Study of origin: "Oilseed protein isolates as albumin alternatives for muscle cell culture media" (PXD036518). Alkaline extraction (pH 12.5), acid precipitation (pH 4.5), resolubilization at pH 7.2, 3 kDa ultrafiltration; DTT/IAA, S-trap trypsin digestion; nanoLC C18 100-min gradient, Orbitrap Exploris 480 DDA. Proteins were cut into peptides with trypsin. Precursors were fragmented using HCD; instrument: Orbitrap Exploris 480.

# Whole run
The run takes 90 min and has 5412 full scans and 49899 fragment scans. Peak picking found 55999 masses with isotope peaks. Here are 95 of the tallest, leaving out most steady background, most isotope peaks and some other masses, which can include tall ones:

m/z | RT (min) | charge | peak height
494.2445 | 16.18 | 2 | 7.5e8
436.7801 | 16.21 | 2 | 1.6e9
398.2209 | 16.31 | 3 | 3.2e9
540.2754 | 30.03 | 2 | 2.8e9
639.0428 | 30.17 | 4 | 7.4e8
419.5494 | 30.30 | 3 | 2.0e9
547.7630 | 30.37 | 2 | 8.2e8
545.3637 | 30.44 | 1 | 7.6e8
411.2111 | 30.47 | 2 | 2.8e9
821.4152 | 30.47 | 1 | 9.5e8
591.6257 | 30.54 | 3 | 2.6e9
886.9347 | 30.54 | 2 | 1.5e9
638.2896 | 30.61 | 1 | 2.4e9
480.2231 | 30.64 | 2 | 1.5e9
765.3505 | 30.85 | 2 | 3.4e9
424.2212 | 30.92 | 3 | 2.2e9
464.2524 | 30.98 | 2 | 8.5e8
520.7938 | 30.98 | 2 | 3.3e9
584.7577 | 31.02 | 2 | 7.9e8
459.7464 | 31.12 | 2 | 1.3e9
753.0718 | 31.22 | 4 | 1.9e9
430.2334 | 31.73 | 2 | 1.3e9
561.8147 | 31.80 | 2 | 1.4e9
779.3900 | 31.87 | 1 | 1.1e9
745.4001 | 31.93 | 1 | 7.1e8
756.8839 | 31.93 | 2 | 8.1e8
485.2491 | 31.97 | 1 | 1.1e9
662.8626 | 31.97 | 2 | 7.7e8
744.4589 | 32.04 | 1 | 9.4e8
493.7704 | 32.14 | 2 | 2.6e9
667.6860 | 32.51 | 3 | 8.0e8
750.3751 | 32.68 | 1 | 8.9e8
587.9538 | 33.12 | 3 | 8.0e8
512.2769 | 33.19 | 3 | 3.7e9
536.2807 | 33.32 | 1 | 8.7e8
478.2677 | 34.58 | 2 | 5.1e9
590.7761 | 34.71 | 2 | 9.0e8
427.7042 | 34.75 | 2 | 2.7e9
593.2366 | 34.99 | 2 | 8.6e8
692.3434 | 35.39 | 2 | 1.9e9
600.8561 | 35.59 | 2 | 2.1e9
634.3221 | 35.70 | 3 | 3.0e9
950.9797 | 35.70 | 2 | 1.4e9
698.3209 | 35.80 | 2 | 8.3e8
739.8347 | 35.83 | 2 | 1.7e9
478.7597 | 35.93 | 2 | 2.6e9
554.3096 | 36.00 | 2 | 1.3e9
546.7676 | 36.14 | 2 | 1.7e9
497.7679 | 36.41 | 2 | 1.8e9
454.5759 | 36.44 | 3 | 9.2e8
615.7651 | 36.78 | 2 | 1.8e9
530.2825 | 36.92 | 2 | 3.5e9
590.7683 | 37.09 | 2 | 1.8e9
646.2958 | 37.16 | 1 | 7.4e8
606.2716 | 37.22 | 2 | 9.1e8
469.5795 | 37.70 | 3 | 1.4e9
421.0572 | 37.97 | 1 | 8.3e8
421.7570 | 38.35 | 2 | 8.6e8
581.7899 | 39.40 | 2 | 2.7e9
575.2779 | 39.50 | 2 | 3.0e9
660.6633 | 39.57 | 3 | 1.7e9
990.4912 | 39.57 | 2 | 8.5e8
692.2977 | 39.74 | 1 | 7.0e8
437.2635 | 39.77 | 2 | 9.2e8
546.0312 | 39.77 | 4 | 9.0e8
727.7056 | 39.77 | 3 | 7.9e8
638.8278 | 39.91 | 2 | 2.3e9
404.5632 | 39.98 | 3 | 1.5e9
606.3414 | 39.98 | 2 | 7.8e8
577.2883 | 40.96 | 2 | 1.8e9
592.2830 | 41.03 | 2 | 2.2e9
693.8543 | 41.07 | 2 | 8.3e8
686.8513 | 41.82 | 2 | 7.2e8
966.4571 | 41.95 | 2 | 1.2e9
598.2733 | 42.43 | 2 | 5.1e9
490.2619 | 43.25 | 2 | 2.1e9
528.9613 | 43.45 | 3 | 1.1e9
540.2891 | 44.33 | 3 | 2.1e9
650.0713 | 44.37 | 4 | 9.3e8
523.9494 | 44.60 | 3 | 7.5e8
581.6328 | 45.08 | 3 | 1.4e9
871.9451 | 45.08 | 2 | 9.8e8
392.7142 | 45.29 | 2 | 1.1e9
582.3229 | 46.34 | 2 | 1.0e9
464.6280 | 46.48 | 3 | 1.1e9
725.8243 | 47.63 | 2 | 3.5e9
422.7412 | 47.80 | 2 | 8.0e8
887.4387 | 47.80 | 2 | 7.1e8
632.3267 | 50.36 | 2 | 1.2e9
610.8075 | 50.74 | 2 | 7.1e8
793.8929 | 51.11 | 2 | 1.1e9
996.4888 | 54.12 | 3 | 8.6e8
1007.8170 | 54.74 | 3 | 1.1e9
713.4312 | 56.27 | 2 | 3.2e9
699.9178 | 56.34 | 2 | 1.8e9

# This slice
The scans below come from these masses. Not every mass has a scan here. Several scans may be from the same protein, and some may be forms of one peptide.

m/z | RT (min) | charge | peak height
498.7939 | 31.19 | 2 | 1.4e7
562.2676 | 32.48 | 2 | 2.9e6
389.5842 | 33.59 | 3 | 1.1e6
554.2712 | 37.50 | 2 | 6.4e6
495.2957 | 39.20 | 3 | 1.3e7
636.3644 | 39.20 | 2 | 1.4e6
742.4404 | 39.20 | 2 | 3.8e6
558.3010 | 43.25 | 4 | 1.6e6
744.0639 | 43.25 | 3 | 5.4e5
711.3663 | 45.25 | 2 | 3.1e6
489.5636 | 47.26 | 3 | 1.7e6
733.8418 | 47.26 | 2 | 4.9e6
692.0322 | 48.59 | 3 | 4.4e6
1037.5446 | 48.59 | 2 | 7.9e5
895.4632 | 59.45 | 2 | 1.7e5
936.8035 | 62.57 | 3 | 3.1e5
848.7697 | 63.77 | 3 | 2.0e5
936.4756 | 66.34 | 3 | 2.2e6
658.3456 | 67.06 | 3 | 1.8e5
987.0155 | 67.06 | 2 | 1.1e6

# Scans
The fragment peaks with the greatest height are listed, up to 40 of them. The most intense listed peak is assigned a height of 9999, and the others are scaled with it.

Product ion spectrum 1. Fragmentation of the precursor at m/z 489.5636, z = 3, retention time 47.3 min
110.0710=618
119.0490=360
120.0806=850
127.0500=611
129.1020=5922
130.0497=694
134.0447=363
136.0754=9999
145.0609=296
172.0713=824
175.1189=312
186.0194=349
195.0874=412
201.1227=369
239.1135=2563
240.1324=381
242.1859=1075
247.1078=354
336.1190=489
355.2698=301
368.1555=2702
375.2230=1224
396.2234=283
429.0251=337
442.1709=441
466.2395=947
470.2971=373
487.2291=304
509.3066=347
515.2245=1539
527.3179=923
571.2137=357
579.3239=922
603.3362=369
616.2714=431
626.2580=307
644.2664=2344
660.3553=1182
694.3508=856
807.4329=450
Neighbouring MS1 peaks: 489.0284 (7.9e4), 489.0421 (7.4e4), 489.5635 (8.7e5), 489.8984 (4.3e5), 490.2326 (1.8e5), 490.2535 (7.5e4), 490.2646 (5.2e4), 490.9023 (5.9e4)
Matched peaks: 134.0447 [y1]; 375.2230 [y3]; 603.3362 [y5]; 660.3553 [y6]; 239.1135 [b2]; 368.1555 [b3]; 515.2245 [b4]; 644.2664 [b5]; 470.2971 [y4-H2O]; 626.2580 [b5-H2O]; 487.2291 [a4]; 616.2714 [a5]; 242.1859 [int. LK]; 336.1190 [int. YGD]; 355.2698 [int. LKL]; 110.0710 [imm(H)]; 120.0806 [imm(F)]; 136.0754 [imm(Y)]
Peptide: THEFEYGDLKLD (0.99)
From: Seed biotin-containing protein SBP65 (GLYMA_06G283900, A0A0R0JWF4)

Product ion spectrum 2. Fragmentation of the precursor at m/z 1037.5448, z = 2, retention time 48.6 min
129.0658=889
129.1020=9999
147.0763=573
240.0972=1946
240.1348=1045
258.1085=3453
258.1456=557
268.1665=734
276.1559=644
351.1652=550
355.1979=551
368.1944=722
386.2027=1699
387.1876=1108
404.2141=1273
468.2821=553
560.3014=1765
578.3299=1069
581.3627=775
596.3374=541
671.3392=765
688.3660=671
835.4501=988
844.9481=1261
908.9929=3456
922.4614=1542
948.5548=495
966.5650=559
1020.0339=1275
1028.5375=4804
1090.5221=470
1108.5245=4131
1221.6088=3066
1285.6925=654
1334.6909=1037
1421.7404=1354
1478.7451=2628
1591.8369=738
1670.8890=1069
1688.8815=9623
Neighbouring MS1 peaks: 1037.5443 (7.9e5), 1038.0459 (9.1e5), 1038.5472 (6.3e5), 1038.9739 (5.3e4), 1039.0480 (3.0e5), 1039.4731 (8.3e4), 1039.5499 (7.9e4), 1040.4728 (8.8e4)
Matched peaks: 276.1559 [y2]; 404.2141 [y3]; 560.3014 [y5]; 688.3660 [y6]; 922.4614 [y8]; 1108.5245 [y10]; 1221.6088 [y11]; 1334.6909 [y12]; 1421.7404 [y13]; 1478.7451 [y14]; 1591.8369 [y15]; 1688.8815 [y16]; 844.9481 [y16++]; 908.9929 [y17++]; 258.1085 [b2]; 386.2027 [b3]; 596.3374 [b5]; 966.5650 [b9]; 1670.8890 [b16]; 129.1020 [y1-H2O]; 258.1456 [y2-H2O]; 387.1876 [y3-NH3]; 671.3392 [y6-NH3]; 1090.5221 [y10-H2O]; 240.0972 [b2-H2O]; 368.1944 [b3-H2O]; 578.3299 [b5-H2O]; 948.5548 [b9-H2O]; 1028.5375 [prec-H2O++]; 268.1665 [int. PLG]; 355.1979 [int. PLGS]; 468.2821 [int. PLGSI]; 581.3627 [int. PLGSII]
Peptide: EQKPLGSIIGESFQGVQEK (0.99)
From: Seed biotin-containing protein SBP65 (GLYMA_06G283900, A0A0R0JWF4)

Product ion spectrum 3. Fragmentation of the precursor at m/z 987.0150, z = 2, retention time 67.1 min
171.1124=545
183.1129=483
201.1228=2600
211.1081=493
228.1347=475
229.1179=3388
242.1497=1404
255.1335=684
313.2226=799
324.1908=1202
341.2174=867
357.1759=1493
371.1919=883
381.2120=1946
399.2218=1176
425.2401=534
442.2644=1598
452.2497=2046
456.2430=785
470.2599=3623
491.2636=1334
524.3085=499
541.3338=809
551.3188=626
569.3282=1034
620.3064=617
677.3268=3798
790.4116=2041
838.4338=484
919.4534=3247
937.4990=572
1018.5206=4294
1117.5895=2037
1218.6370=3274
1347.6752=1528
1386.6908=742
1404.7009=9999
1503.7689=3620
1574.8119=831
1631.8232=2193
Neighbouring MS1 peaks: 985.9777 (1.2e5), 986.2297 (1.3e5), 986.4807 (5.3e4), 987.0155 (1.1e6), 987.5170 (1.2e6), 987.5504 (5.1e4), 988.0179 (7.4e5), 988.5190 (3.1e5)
Matched peaks: 491.2636 [y4]; 620.3064 [y5]; 677.3268 [y6]; 790.4116 [y7]; 919.4534 [y8]; 1018.5206 [y9]; 1117.5895 [y10]; 1218.6370 [y11]; 1347.6752 [y12]; 1404.7009 [y13]; 1503.7689 [y14]; 1574.8119 [y15]; 1631.8232 [y16]; 229.1179 [b2]; 399.2218 [b4]; 470.2599 [b5]; 569.3282 [b6]; 1386.6908 [y13-H2O]; 211.1081 [b2-H2O]; 324.1908 [b3-H2O]; 381.2120 [b4-H2O]; 452.2497 [b5-H2O]; 551.3188 [b6-H2O]; 838.4338 [b9-H2O]; 937.4990 [b10-H2O]; 201.1228 [a2]; 442.2644 [a5]; 541.3338 [a6]; 171.1124 [int. LG]; 228.1347 [int. GAV]; 242.1497 [int. LGA]; 341.2174 [int. VLGA]; 357.1759 [int. AVGE]
Peptide: EVLGAVGETVVEIGENMVK (0.99)
From: Seed biotin-containing protein SBP65 (GLYMA_06G283900, A0A0R0JWF4)

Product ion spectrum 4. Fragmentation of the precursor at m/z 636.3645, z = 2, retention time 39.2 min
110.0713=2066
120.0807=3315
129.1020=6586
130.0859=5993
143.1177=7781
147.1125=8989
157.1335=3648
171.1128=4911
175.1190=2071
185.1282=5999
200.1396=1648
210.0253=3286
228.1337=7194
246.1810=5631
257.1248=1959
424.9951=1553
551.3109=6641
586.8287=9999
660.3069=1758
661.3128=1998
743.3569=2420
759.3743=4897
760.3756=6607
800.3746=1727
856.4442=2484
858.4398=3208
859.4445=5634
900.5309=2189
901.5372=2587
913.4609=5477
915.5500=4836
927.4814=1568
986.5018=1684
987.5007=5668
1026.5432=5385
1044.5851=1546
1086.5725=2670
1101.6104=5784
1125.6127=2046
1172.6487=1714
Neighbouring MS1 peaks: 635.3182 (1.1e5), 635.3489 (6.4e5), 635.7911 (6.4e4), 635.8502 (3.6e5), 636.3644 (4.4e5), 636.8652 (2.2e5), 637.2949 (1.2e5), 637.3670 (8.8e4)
Matched peaks: 147.1125 [y1]; 246.1810 [y2]; 915.5500 [y8]; 1044.5851 [y9]; 1101.6104 [y10]; 551.3109 [y10++]; 1172.6487 [y11]; 586.8287 [y11++]; 171.1128 [b2]; 228.1337 [b3]; 800.3746 [b8]; 913.4609 [b9]; 1026.5432 [b10]; 1125.6127 [b11]; 129.1020 [y1-H2O]; 130.0859 [y1-NH3]; 143.1177 [a2]; 200.1396 [a3]
Peptide: VAGEGEKEIIVK (0.99)
From: Seed biotin-containing protein SBP65 (GLYMA_06G283900, A0A0R0JWF4)

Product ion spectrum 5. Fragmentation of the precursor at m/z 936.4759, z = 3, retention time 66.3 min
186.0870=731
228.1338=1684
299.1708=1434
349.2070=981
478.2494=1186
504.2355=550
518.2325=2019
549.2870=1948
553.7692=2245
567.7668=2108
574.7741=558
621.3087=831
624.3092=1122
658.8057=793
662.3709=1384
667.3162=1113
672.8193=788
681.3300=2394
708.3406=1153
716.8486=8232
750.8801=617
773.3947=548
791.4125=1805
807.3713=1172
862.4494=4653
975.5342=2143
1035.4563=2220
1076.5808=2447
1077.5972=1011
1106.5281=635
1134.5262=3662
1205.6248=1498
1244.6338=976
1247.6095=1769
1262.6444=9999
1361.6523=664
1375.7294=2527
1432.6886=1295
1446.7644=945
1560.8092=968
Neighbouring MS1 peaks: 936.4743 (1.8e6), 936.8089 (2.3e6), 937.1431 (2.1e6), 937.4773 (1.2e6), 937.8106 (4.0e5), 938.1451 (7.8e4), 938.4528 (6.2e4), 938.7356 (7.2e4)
Matched peaks: 349.2070 [y3]; 478.2494 [y4]; 549.2870 [y5]; 662.3709 [y6]; 791.4125 [y7]; 862.4494 [y8]; 975.5342 [y9]; 1076.5808 [y10]; 1205.6248 [y11]; 1262.6444 [y12]; 1375.7294 [y13]; 1446.7644 [y14]; 1560.8092 [y15]; 228.1338 [b2]; 621.3087 [b5]; 807.3713 [b7]; 1035.4563 [b11]; 518.2325 [b11++]; 1134.5262 [b12]; 567.7668 [b12++]; 1247.6095 [b13]; 624.3092 [b13++]; 1361.6523 [b14]; 681.3300 [b14++]; 1432.6886 [b15]; 716.8486 [b15++]; 773.3947 [b16++]; 1244.6338 [y12-H2O]; 672.8193 [b14-NH3++]; 708.3406 [b15-NH3++]; 1106.5281 [a12]; 186.0870 [int. QG]; 299.1708 [int. LNA]
Peptide: VQQHQGEGGGGVLNAIGETIAEIAETTK (0.99)
From: Seed biotin-containing protein SBP65 (GLYMA_06G283900, A0A0R0JWF4)

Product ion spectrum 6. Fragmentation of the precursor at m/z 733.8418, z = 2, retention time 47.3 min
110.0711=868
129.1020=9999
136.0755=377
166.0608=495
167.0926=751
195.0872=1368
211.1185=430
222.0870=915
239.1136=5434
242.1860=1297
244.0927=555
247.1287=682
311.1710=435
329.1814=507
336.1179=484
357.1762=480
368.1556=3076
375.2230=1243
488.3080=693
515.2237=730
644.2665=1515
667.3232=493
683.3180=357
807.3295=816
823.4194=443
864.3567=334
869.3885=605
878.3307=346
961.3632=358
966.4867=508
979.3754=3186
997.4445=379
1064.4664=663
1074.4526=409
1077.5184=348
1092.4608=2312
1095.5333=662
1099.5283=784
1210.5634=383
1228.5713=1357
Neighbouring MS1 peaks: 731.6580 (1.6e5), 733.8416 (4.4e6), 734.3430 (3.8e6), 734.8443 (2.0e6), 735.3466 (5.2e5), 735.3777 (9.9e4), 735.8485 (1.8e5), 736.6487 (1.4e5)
Same neutral mass as scan 1, in a different charge state and at about the same time. Shared peaks include that scan's b2, b3, b4, b5 and y3.
Matched peaks: 247.1287 [y2]; 375.2230 [y3]; 488.3080 [y4]; 823.4194 [y7]; 1099.5283 [y9]; 1228.5713 [y10]; 683.3180 [y11++]; 239.1136 [b2]; 368.1556 [b3]; 515.2237 [b4]; 644.2665 [b5]; 807.3295 [b6]; 864.3567 [b7]; 979.3754 [b8]; 1092.4608 [b9]; 667.3232 [b11++]; 1210.5634 [y10-H2O]; 961.3632 [b8-H2O]; 1074.4526 [b9-H2O]; 211.1185 [a2]; 1064.4664 [a9]; 242.1860 [int. LK]; 336.1179 [int. YGD]; 110.0711 [imm(H)]; 136.0755 [imm(Y)]
Peptide: THEFEYGDLKLD (0.99)
From: Seed biotin-containing protein SBP65 (GLYMA_06G283900, A0A0R0JWF4)

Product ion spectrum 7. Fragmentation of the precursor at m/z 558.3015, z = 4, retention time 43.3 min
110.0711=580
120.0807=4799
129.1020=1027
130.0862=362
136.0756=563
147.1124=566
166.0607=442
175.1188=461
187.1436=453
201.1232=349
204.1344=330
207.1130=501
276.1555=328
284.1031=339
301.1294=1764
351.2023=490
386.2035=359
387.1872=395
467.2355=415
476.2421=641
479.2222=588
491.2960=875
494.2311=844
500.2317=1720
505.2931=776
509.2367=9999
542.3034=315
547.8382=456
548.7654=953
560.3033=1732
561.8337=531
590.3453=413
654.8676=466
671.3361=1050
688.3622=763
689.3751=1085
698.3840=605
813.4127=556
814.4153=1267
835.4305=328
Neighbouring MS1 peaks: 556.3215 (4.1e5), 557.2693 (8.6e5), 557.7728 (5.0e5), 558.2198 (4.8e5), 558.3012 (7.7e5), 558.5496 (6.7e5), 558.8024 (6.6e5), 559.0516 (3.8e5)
Relative to scan 2, the neutral mass is about 156.10 Da heavier. The peaks in common include that scan's y2, y5 and y6. Shifted by that mass: scan 2's b3 to 542.3034 (b4 here).
Matched peaks: 147.1124 [y1]; 276.1555 [y2]; 560.3033 [y5]; 688.3622 [y6]; 835.4305 [y7]; 542.3034 [b4]; 505.2931 [b9++]; 561.8337 [b10++]; 590.3453 [b11++]; 654.8676 [b12++]; 698.3840 [b13++]; 129.1020 [y1-H2O]; 130.0862 [y1-NH3]; 386.2035 [y3-H2O]; 387.1872 [y3-NH3]; 671.3361 [y6-NH3]; 689.3751 [b13-H2O++]; 120.0807 [imm(F)]
Peptide: REQKPLGSIIGESFQGVQEK (0.99)
From: Seed biotin-containing protein SBP65 (GLYMA_06G283900, A0A0R0JWF4)

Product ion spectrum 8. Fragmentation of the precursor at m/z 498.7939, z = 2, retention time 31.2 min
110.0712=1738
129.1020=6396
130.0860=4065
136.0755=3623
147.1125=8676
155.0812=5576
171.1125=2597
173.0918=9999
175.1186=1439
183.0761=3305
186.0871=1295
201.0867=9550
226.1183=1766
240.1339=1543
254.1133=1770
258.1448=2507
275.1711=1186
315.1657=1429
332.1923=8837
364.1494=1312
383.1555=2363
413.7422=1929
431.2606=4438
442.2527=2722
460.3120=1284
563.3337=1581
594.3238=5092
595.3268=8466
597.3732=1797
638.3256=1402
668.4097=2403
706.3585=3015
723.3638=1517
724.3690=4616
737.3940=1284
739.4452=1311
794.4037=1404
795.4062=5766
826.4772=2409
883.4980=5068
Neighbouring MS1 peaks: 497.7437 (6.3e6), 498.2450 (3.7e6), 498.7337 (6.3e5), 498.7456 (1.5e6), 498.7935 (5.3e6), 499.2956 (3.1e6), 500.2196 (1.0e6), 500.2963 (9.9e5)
Matched peaks: 147.1125 [y1]; 460.3120 [y4]; 597.3732 [y5]; 668.4097 [y6]; 739.4452 [y7]; 826.4772 [y8]; 413.7422 [y8++]; 883.4980 [y9]; 442.2527 [y9++]; 171.1125 [b2]; 258.1448 [b3]; 638.3256 [b7]; 129.1020 [y1-H2O]; 130.0860 [y1-NH3]; 240.1339 [b3-H2O]; 110.0712 [imm(H)]
Peptide: LGSAAHTLVK (0.99)
From: Seed biotin-containing protein SBP65 (GLYMA_06G283900, A0A0R0JWF4)

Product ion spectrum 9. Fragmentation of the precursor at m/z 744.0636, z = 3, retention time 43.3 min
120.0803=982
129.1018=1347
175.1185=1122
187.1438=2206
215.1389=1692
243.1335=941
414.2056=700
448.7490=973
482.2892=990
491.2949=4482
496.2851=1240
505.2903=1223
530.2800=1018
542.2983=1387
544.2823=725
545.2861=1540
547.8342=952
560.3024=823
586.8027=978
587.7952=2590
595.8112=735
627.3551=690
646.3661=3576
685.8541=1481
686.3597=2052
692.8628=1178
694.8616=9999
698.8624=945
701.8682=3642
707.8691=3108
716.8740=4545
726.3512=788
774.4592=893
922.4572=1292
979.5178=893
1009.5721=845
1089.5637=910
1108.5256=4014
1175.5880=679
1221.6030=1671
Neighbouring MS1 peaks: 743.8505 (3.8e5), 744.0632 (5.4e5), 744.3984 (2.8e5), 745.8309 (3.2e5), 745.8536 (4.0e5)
Same neutral mass as scan 7, in a different charge state and at about the same time. The peaks in common include scan 7's b4, b9++ and y5.
Matched peaks: 560.3024 [y5]; 922.4572 [y8]; 1108.5256 [y10]; 1221.6030 [y11]; 414.2056 [b3]; 542.2983 [b4]; 448.7490 [b8++]; 1009.5721 [b9]; 505.2903 [b9++]; 129.1018 [y1-H2O]; 496.2851 [b9-H2O++]; 120.0803 [imm(F)]
Peptide: REQKPLGSIIGESFQGVQEK (0.90)
From: Seed biotin-containing protein SBP65 (GLYMA_06G283900, A0A0R0JWF4)

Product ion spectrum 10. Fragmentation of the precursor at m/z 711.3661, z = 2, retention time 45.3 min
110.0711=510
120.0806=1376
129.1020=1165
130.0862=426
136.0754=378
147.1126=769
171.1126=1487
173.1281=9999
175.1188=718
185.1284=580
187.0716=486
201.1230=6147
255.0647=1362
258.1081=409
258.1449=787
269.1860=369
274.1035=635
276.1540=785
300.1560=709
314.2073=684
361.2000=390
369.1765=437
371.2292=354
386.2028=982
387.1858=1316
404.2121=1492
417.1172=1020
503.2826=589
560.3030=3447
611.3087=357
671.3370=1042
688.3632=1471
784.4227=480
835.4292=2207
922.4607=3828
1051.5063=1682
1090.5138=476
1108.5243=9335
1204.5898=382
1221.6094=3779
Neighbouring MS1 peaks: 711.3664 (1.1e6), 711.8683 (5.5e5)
Against scan 2, the neutral mass is about 652.36 Da lighter. Shared peaks include that scan's y2, y3, y5, y6, y8, y10 and y11. Moved by the same mass: scan 2's b9 to 314.2073 (b3 here).
Matched peaks: 147.1126 [y1]; 276.1540 [y2]; 404.2121 [y3]; 503.2826 [y4]; 560.3030 [y5]; 688.3632 [y6]; 835.4292 [y7]; 922.4607 [y8]; 1051.5063 [y9]; 1108.5243 [y10]; 1221.6094 [y11]; 611.3087 [y11++]; 201.1230 [b2]; 314.2073 [b3]; 371.2292 [b4]; 129.1020 [y1-H2O]; 130.0862 [y1-NH3]; 258.1449 [y2-H2O]; 386.2028 [y3-H2O]; 387.1858 [y3-NH3]; 671.3370 [y6-NH3]; 1090.5138 [y10-H2O]; 1204.5898 [y11-NH3]; 173.1281 [a2]; 171.1126 [int. IG]; 187.0716 [int. GE]; 258.1081 [int. QE]; 274.1035 [int. GES]; 300.1560 [int. IGE]; 120.0806 [imm(F)]
Peptide: SIIGESFQGVQEK (0.99)
From: Seed biotin-containing protein SBP65 (GLYMA_06G283900, A0A0R0JWF4)

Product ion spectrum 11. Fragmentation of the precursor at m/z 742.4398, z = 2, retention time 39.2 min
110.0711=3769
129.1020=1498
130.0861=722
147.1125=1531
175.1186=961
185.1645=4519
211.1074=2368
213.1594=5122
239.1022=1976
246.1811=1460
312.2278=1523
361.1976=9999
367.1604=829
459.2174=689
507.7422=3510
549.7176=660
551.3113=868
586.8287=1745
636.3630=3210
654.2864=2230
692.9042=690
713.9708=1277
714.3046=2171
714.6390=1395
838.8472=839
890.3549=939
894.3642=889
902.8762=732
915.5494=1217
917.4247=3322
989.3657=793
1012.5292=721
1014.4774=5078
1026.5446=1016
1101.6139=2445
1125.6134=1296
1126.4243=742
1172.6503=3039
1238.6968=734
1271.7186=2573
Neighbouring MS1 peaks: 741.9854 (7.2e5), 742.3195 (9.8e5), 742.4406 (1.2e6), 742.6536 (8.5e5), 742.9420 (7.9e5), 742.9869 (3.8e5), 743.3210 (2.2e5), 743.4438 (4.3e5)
Relative to scan 4, this peptide measures about 212.15 Da heavier. The two peak together, so the shorter may have broken off the longer in the ion source. Shared peaks include scan 4's y1, y2, y8, y10, y10++, y11 and y11++. Moved by the same mass: scan 4's b8 to 1012.5292 (b10 here), b9 to 1125.6134 (b11 here), b10 to 1238.6968 (b12 here).
Matched peaks: 147.1125 [y1]; 246.1811 [y2]; 915.5494 [y8]; 1101.6139 [y10]; 551.3113 [y10++]; 1172.6503 [y11]; 586.8287 [y11++]; 1271.7186 [y12]; 636.3630 [y12++]; 692.9042 [y13++]; 213.1594 [b2]; 312.2278 [b3]; 1012.5292 [b10]; 1125.6134 [b11]; 1238.6968 [b12]; 129.1020 [y1-H2O]; 130.0861 [y1-NH3]; 185.1645 [a2]
Peptide: VIVAGEGEKEIIVK (0.99)
From: Seed biotin-containing protein SBP65 (GLYMA_06G283900, A0A0R0JWF4)

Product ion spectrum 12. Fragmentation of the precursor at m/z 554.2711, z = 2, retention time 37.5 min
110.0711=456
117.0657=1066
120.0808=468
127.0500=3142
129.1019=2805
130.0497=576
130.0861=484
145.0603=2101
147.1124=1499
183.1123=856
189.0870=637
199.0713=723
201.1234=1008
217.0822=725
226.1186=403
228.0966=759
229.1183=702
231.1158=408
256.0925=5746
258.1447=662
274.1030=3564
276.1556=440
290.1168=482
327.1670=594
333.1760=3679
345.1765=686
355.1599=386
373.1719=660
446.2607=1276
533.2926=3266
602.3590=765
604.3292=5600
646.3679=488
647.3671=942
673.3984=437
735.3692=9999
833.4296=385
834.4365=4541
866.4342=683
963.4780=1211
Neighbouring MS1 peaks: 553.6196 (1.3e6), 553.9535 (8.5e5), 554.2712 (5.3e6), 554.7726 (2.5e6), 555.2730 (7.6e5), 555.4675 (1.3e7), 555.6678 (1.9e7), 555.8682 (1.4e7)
Matched peaks: 147.1124 [y1]; 276.1556 [y2]; 333.1760 [y3]; 446.2607 [y4]; 533.2926 [y5]; 604.3292 [y6]; 735.3692 [y7]; 834.4365 [y8]; 963.4780 [y9]; 145.0603 [b2]; 274.1030 [b3]; 373.1719 [b4]; 129.1019 [y1-H2O]; 130.0861 [y1-NH3]; 258.1447 [y2-H2O]; 127.0500 [b2-H2O]; 256.0925 [b3-H2O]; 355.1599 [b4-H2O]; 117.0657 [a2]; 345.1765 [a4]; 183.1123 [int. SI-H2O]; 189.0870 [int. SE-CO]; 199.0713 [int. SE-H2O]; 201.1234 [int. SI]; 217.0822 [int. SE]; 229.1183 [int. EV]; 231.1158 [int. VM]; 290.1168 [int. MAS]
Peptide: GSEVMASIGEK (0.99)
From: Seed biotin-containing protein SBP65 (GLYMA_06G283900, A0A0R0JWF4)

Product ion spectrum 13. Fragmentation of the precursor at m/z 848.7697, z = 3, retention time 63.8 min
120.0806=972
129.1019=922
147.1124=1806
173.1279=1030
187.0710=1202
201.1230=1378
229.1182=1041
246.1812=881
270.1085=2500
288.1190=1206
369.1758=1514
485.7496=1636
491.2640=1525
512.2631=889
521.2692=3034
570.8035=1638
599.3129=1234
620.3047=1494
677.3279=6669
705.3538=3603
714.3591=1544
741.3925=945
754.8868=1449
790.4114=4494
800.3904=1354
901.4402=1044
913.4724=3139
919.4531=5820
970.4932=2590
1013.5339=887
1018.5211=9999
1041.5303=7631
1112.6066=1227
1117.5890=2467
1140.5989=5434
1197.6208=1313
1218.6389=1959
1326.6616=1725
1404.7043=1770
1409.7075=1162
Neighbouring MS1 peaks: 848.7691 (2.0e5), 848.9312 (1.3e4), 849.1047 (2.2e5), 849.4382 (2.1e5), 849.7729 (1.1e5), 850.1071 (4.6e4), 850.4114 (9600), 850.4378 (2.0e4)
Against scan 3, this peptide measures about 571.27 Da heavier. The peaks in common include scan 3's y5, y6, y7, y8, y9, y10, y11 and y13. Shifted by that mass: scan 3's b2 to 800.3904 (b8 here), b4 to 970.4932 (b10 here), b5 to 1041.5303 (b11 here), b6 to 1140.5989 (b12 here).
Matched peaks: 147.1124 [y1]; 246.1812 [y2]; 491.2640 [y4]; 620.3047 [y5]; 677.3279 [y6]; 790.4114 [y7]; 919.4531 [y8]; 1018.5211 [y9]; 1117.5890 [y10]; 1218.6389 [y11]; 1404.7043 [y13]; 800.3904 [b8]; 913.4724 [b9]; 970.4932 [b10]; 485.7496 [b10++]; 1041.5303 [b11]; 521.2692 [b11++]; 1140.5989 [b12]; 570.8035 [b12++]; 1197.6208 [b13]; 599.3129 [b13++]; 1326.6616 [b14]; 714.3591 [b15++]; 129.1019 [y1-H2O]; 901.4402 [y8-H2O]; 512.2631 [b11-H2O++]; 1409.7075 [b15-H2O]; 705.3538 [b15-H2O++]; 754.8868 [b16-H2O++]; 1013.5339 [a11]; 1112.6066 [a12]; 173.1279 [int. TV-CO]; 187.0710 [int. EG]; 201.1230 [int. TV]; 229.1182 [int. EV]; 270.1085 [int. TEG-H2O]; 288.1190 [int. TEG]
Peptide: ATEGGREVLGAVGETVVEIGENMVK (0.99)
From: Seed biotin-containing protein SBP65 (GLYMA_06G283900, A0A0R0JWF4)

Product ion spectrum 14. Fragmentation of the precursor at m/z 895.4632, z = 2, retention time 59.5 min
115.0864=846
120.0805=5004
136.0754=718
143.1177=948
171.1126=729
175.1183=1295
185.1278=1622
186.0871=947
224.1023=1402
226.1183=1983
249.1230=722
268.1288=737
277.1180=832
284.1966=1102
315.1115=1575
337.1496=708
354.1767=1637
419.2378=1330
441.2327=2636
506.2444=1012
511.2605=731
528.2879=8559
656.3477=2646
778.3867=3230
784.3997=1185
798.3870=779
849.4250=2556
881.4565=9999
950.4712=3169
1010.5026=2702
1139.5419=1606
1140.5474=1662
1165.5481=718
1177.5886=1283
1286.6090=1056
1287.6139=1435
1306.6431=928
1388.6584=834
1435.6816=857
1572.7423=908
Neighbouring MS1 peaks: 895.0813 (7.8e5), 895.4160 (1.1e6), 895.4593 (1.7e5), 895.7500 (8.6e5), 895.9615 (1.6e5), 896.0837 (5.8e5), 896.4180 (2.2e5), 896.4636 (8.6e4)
Matched peaks: 175.1183 [y1]; 419.2378 [y3]; 778.3867 [y6]; 849.4250 [y7]; 950.4712 [y8]; 1177.5886 [y10]; 1306.6431 [y11]; 1435.6816 [y12]; 185.1278 [b2]; 284.1966 [b3]; 120.0805 [imm(F)]
Peptide: AIVAEENLTAPFDFPR (0.90)
From: EF-hand domain-containing protein (LOC100500081, I1J9Y5)
Another precursor seems to contribute: GIFGM[+15.9949]IYPGC[+57.0215]PSTFEEPQQPQQR (3+), giving 171.1126 [b2]; 528.2879 [y4]; 656.3477 [y5]; 784.3997 [y6]; 798.3870 [b7]; 881.4565 [y7]; 1010.5026 [y8]; 1139.5419 [y9]; 1286.6090 [y10]

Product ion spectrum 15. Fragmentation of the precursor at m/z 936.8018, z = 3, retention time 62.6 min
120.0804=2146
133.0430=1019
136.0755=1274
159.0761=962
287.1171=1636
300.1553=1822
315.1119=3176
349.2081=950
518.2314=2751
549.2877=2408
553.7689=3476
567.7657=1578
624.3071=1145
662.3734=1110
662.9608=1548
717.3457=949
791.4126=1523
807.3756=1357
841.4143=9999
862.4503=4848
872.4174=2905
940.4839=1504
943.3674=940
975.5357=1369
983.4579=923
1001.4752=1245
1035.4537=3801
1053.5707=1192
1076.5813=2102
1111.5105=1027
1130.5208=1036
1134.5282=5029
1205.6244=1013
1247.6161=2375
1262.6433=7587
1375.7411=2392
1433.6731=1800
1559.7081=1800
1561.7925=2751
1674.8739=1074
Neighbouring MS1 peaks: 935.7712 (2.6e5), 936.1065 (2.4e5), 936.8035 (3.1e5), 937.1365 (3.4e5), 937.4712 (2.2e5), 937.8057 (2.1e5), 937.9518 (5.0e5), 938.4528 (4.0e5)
Against scan 5, this peptide measures about 0.98 Da heavier. The peaks in common include that scan's y6, y7, y8, y9, y10, y11, y12 and y13. Moved by the same mass, divided by the ion's charge: that scan's b15 to 1433.6731, b15++ to 717.3457, y15 to 1561.7925.
Matched peaks: 349.2081 [y3]; 549.2877 [y5]; 662.3734 [y6]; 791.4126 [y7]; 862.4503 [y8]; 975.5357 [y9]; 1076.5813 [y10]; 1205.6244 [y11]; 1262.6433 [y12]; 1375.7411 [y13]; 1561.7925 [y15]; 1674.8739 [y16]; 807.3756 [b7]; 1035.4537 [b11]; 518.2314 [b11++]; 1134.5282 [b12]; 567.7657 [b12++]; 1247.6161 [b13]; 624.3071 [b13++]; 1433.6731 [b15]; 717.3457 [b15++]; 300.1553 [int. LN[+0.9840]A]
Peptide: VQQHQGEGGGGVLN[+0.9840]AIGETIAEIAETTK (0.95)
From: Seed biotin-containing protein SBP65 (GLYMA_06G283900, A0A0R0JWF4)

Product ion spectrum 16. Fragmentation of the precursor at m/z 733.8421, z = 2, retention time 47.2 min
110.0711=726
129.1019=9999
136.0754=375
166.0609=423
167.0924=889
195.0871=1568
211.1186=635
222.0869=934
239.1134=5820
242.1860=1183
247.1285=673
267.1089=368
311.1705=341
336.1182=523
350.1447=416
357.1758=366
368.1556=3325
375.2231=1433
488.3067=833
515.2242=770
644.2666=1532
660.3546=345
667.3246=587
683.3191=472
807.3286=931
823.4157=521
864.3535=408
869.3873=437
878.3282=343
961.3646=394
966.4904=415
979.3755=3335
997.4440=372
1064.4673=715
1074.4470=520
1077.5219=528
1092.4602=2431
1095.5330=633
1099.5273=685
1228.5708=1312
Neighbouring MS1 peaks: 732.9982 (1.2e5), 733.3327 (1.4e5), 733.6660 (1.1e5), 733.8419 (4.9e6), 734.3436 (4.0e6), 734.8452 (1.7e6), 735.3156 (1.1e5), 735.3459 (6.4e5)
Same precursor as scan 6 and at about the same time. Recurring here: scan 6's b11++, y2, y3, y4, y7, y9, y10 and y11++.
Matched peaks: 247.1285 [y2]; 375.2231 [y3]; 488.3067 [y4]; 660.3546 [y6]; 823.4157 [y7]; 1099.5273 [y9]; 1228.5708 [y10]; 683.3191 [y11++]; 239.1134 [b2]; 368.1556 [b3]; 515.2242 [b4]; 644.2666 [b5]; 807.3286 [b6]; 864.3535 [b7]; 979.3755 [b8]; 1092.4602 [b9]; 667.3246 [b11++]; 350.1447 [b3-H2O]; 961.3646 [b8-H2O]; 1074.4470 [b9-H2O]; 211.1186 [a2]; 1064.4673 [a9]; 242.1860 [int. LK]; 267.1089 [int. HE]; 336.1182 [int. YGD]; 110.0711 [imm(H)]; 136.0754 [imm(Y)]
Peptide: THEFEYGDLKLD (0.99)
From: Seed biotin-containing protein SBP65 (GLYMA_06G283900, A0A0R0JWF4)

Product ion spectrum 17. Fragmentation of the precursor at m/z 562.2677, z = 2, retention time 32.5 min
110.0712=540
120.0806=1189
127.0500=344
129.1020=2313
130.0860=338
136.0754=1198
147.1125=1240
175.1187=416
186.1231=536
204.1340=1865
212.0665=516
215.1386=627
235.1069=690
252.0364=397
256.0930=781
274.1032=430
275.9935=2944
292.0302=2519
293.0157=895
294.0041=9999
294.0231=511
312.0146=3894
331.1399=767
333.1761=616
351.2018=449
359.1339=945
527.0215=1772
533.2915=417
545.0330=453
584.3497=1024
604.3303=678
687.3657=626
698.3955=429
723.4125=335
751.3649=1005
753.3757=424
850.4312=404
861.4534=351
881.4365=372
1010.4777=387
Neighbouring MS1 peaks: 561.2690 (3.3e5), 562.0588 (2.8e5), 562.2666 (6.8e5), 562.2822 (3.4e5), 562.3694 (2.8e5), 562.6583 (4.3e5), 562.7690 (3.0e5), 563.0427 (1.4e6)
Relative to scan 12, the neutral mass is about 15.99 Da heavier. Shared peaks include scan 12's b3, y1, y3, y5 and y6. Moved by the same mass: that scan's y7 to 751.3649, y8 to 850.4312.
Matched peaks: 147.1125 [y1]; 333.1761 [y3]; 533.2915 [y5]; 604.3303 [y6]; 751.3649 [y7]; 850.4312 [y8]; 274.1032 [b3]; 129.1020 [y1-H2O]; 130.0860 [y1-NH3]; 687.3657 [y7-CH4SO]; 127.0500 [b2-H2O]; 256.0930 [b3-H2O]
Peptide: GSEVM[+15.9949]ASIGEK (0.90)
From: Seed biotin-containing protein SBP65 (GLYMA_06G283900, A0A0R0JWF4)

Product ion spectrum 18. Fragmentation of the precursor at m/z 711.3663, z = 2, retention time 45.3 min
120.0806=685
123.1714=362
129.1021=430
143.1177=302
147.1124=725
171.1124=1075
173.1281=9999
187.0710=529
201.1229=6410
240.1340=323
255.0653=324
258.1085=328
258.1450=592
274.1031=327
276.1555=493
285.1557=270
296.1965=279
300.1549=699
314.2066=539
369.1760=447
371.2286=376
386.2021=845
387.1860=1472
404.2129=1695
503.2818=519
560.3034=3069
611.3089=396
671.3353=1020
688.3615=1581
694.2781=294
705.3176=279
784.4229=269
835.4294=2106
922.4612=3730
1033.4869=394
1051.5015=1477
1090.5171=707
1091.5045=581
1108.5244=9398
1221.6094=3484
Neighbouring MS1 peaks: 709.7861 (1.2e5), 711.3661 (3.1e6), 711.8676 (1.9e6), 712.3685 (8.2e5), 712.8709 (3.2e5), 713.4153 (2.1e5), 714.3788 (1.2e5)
Same precursor as scan 10 and at about the same time. Recurring here: that scan's y5, y6, y7, y8, y9, y10, y11 and y11++.
Matched peaks: 147.1124 [y1]; 276.1555 [y2]; 404.2129 [y3]; 503.2818 [y4]; 560.3034 [y5]; 688.3615 [y6]; 835.4294 [y7]; 922.4612 [y8]; 1051.5015 [y9]; 1108.5244 [y10]; 1221.6094 [y11]; 611.3089 [y11++]; 201.1229 [b2]; 314.2066 [b3]; 371.2286 [b4]; 129.1021 [y1-H2O]; 258.1450 [y2-H2O]; 386.2021 [y3-H2O]; 387.1860 [y3-NH3]; 671.3353 [y6-NH3]; 1033.4869 [y9-H2O]; 1090.5171 [y10-H2O]; 1091.5045 [y10-NH3]; 296.1965 [b3-H2O]; 173.1281 [a2]; 143.1177 [int. IG-CO]; 171.1124 [int. IG]; 187.0710 [int. GE]; 258.1085 [int. QE]; 274.1031 [int. GES]; 285.1557 [int. QGV]; 300.1549 [int. IGE]; 120.0806 [imm(F)]
Peptide: SIIGESFQGVQEK (0.99)
From: Seed biotin-containing protein SBP65 (GLYMA_06G283900, A0A0R0JWF4)

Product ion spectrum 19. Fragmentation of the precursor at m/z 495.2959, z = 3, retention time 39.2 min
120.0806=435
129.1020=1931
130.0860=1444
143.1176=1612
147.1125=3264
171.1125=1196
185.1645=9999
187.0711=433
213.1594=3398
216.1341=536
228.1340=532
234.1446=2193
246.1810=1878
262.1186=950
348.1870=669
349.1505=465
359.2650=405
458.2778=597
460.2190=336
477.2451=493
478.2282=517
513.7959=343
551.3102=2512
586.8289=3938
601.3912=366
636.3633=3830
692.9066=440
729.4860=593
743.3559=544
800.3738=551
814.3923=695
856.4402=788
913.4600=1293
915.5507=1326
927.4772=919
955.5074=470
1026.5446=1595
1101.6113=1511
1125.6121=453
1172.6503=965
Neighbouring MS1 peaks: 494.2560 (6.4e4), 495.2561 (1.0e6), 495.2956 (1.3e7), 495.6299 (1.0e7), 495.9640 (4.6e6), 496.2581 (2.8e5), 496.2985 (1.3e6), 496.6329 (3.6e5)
The same neutral mass as scan 11, in a different charge state and at about the same time. Recurring here: scan 11's y2, y8, y10, y10++, y11, y11++, y12++ and y13++.
Matched peaks: 147.1125 [y1]; 246.1810 [y2]; 359.2650 [y3]; 601.3912 [y5]; 729.4860 [y6]; 915.5507 [y8]; 458.2778 [y8++]; 1101.6113 [y10]; 551.3102 [y10++]; 1172.6503 [y11]; 586.8289 [y11++]; 636.3633 [y12++]; 692.9066 [y13++]; 213.1594 [b2]; 1125.6121 [b11]; 129.1020 [y1-H2O]; 130.0860 [y1-NH3]; 513.7959 [y9-H2O++]; 185.1645 [a2]; 143.1176 [int. VA-CO]; 171.1125 [int. VA]; 187.0711 [int. GE]; 228.1340 [int. VAG]
Peptide: VIVAGEGEKEIIVK (0.99)
From: Seed biotin-containing protein SBP65 (GLYMA_06G283900, A0A0R0JWF4)

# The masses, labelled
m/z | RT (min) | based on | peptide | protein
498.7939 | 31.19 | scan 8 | LGSAAHTLVK | Seed biotin-containing protein SBP65 (A0A0R0JWF4)
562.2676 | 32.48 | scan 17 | GSEVM[+15.9949]ASIGEK | Seed biotin-containing protein SBP65 (A0A0R0JWF4)
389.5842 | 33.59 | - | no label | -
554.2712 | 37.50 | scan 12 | GSEVMASIGEK | Seed biotin-containing protein SBP65 (A0A0R0JWF4)
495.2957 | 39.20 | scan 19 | VIVAGEGEKEIIVK | Seed biotin-containing protein SBP65 (A0A0R0JWF4)
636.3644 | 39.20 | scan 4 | VAGEGEKEIIVK | Seed biotin-containing protein SBP65 (A0A0R0JWF4)
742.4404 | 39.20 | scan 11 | VIVAGEGEKEIIVK | Seed biotin-containing protein SBP65 (A0A0R0JWF4)
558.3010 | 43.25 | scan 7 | REQKPLGSIIGESFQGVQEK | Seed biotin-containing protein SBP65 (A0A0R0JWF4)
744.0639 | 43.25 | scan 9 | REQKPLGSIIGESFQGVQEK | Seed biotin-containing protein SBP65 (A0A0R0JWF4)
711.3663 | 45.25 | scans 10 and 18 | SIIGESFQGVQEK | Seed biotin-containing protein SBP65 (A0A0R0JWF4)
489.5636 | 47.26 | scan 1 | THEFEYGDLKLD | Seed biotin-containing protein SBP65 (A0A0R0JWF4)
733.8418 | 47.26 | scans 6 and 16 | THEFEYGDLKLD | Seed biotin-containing protein SBP65 (A0A0R0JWF4)
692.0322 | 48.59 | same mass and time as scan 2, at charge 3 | EQKPLGSIIGESFQGVQEK | Seed biotin-containing protein SBP65 (A0A0R0JWF4)
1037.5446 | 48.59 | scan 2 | EQKPLGSIIGESFQGVQEK | Seed biotin-containing protein SBP65 (A0A0R0JWF4)
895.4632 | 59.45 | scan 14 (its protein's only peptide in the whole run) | AIVAEENLTAPFDFPR | EF-hand domain-containing protein (I1J9Y5) (rests on one peptide)
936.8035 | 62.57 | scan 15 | VQQHQGEGGGGVLN[+0.9840]AIGETIAEIAETTK | Seed biotin-containing protein SBP65 (A0A0R0JWF4)
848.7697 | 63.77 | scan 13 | ATEGGREVLGAVGETVVEIGENMVK | Seed biotin-containing protein SBP65 (A0A0R0JWF4)
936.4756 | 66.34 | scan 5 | VQQHQGEGGGGVLNAIGETIAEIAETTK | Seed biotin-containing protein SBP65 (A0A0R0JWF4)
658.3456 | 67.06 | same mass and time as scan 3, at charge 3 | EVLGAVGETVVEIGENMVK | Seed biotin-containing protein SBP65 (A0A0R0JWF4)
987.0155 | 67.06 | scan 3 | EVLGAVGETVVEIGENMVK | Seed biotin-containing protein SBP65 (A0A0R0JWF4)

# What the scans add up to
- Scans 1, 2, 3, 4, 5, 6, 7, 8, 9, 10, 11, 12, 13, 15, 16, 17, 18 and 19: 11 peptides of Seed biotin-containing protein SBP65 (GLYMA_06G283900, A0A0R0JWF4). These scans cover residues 643-683, 689-713 and 719-772 of its 772 residues.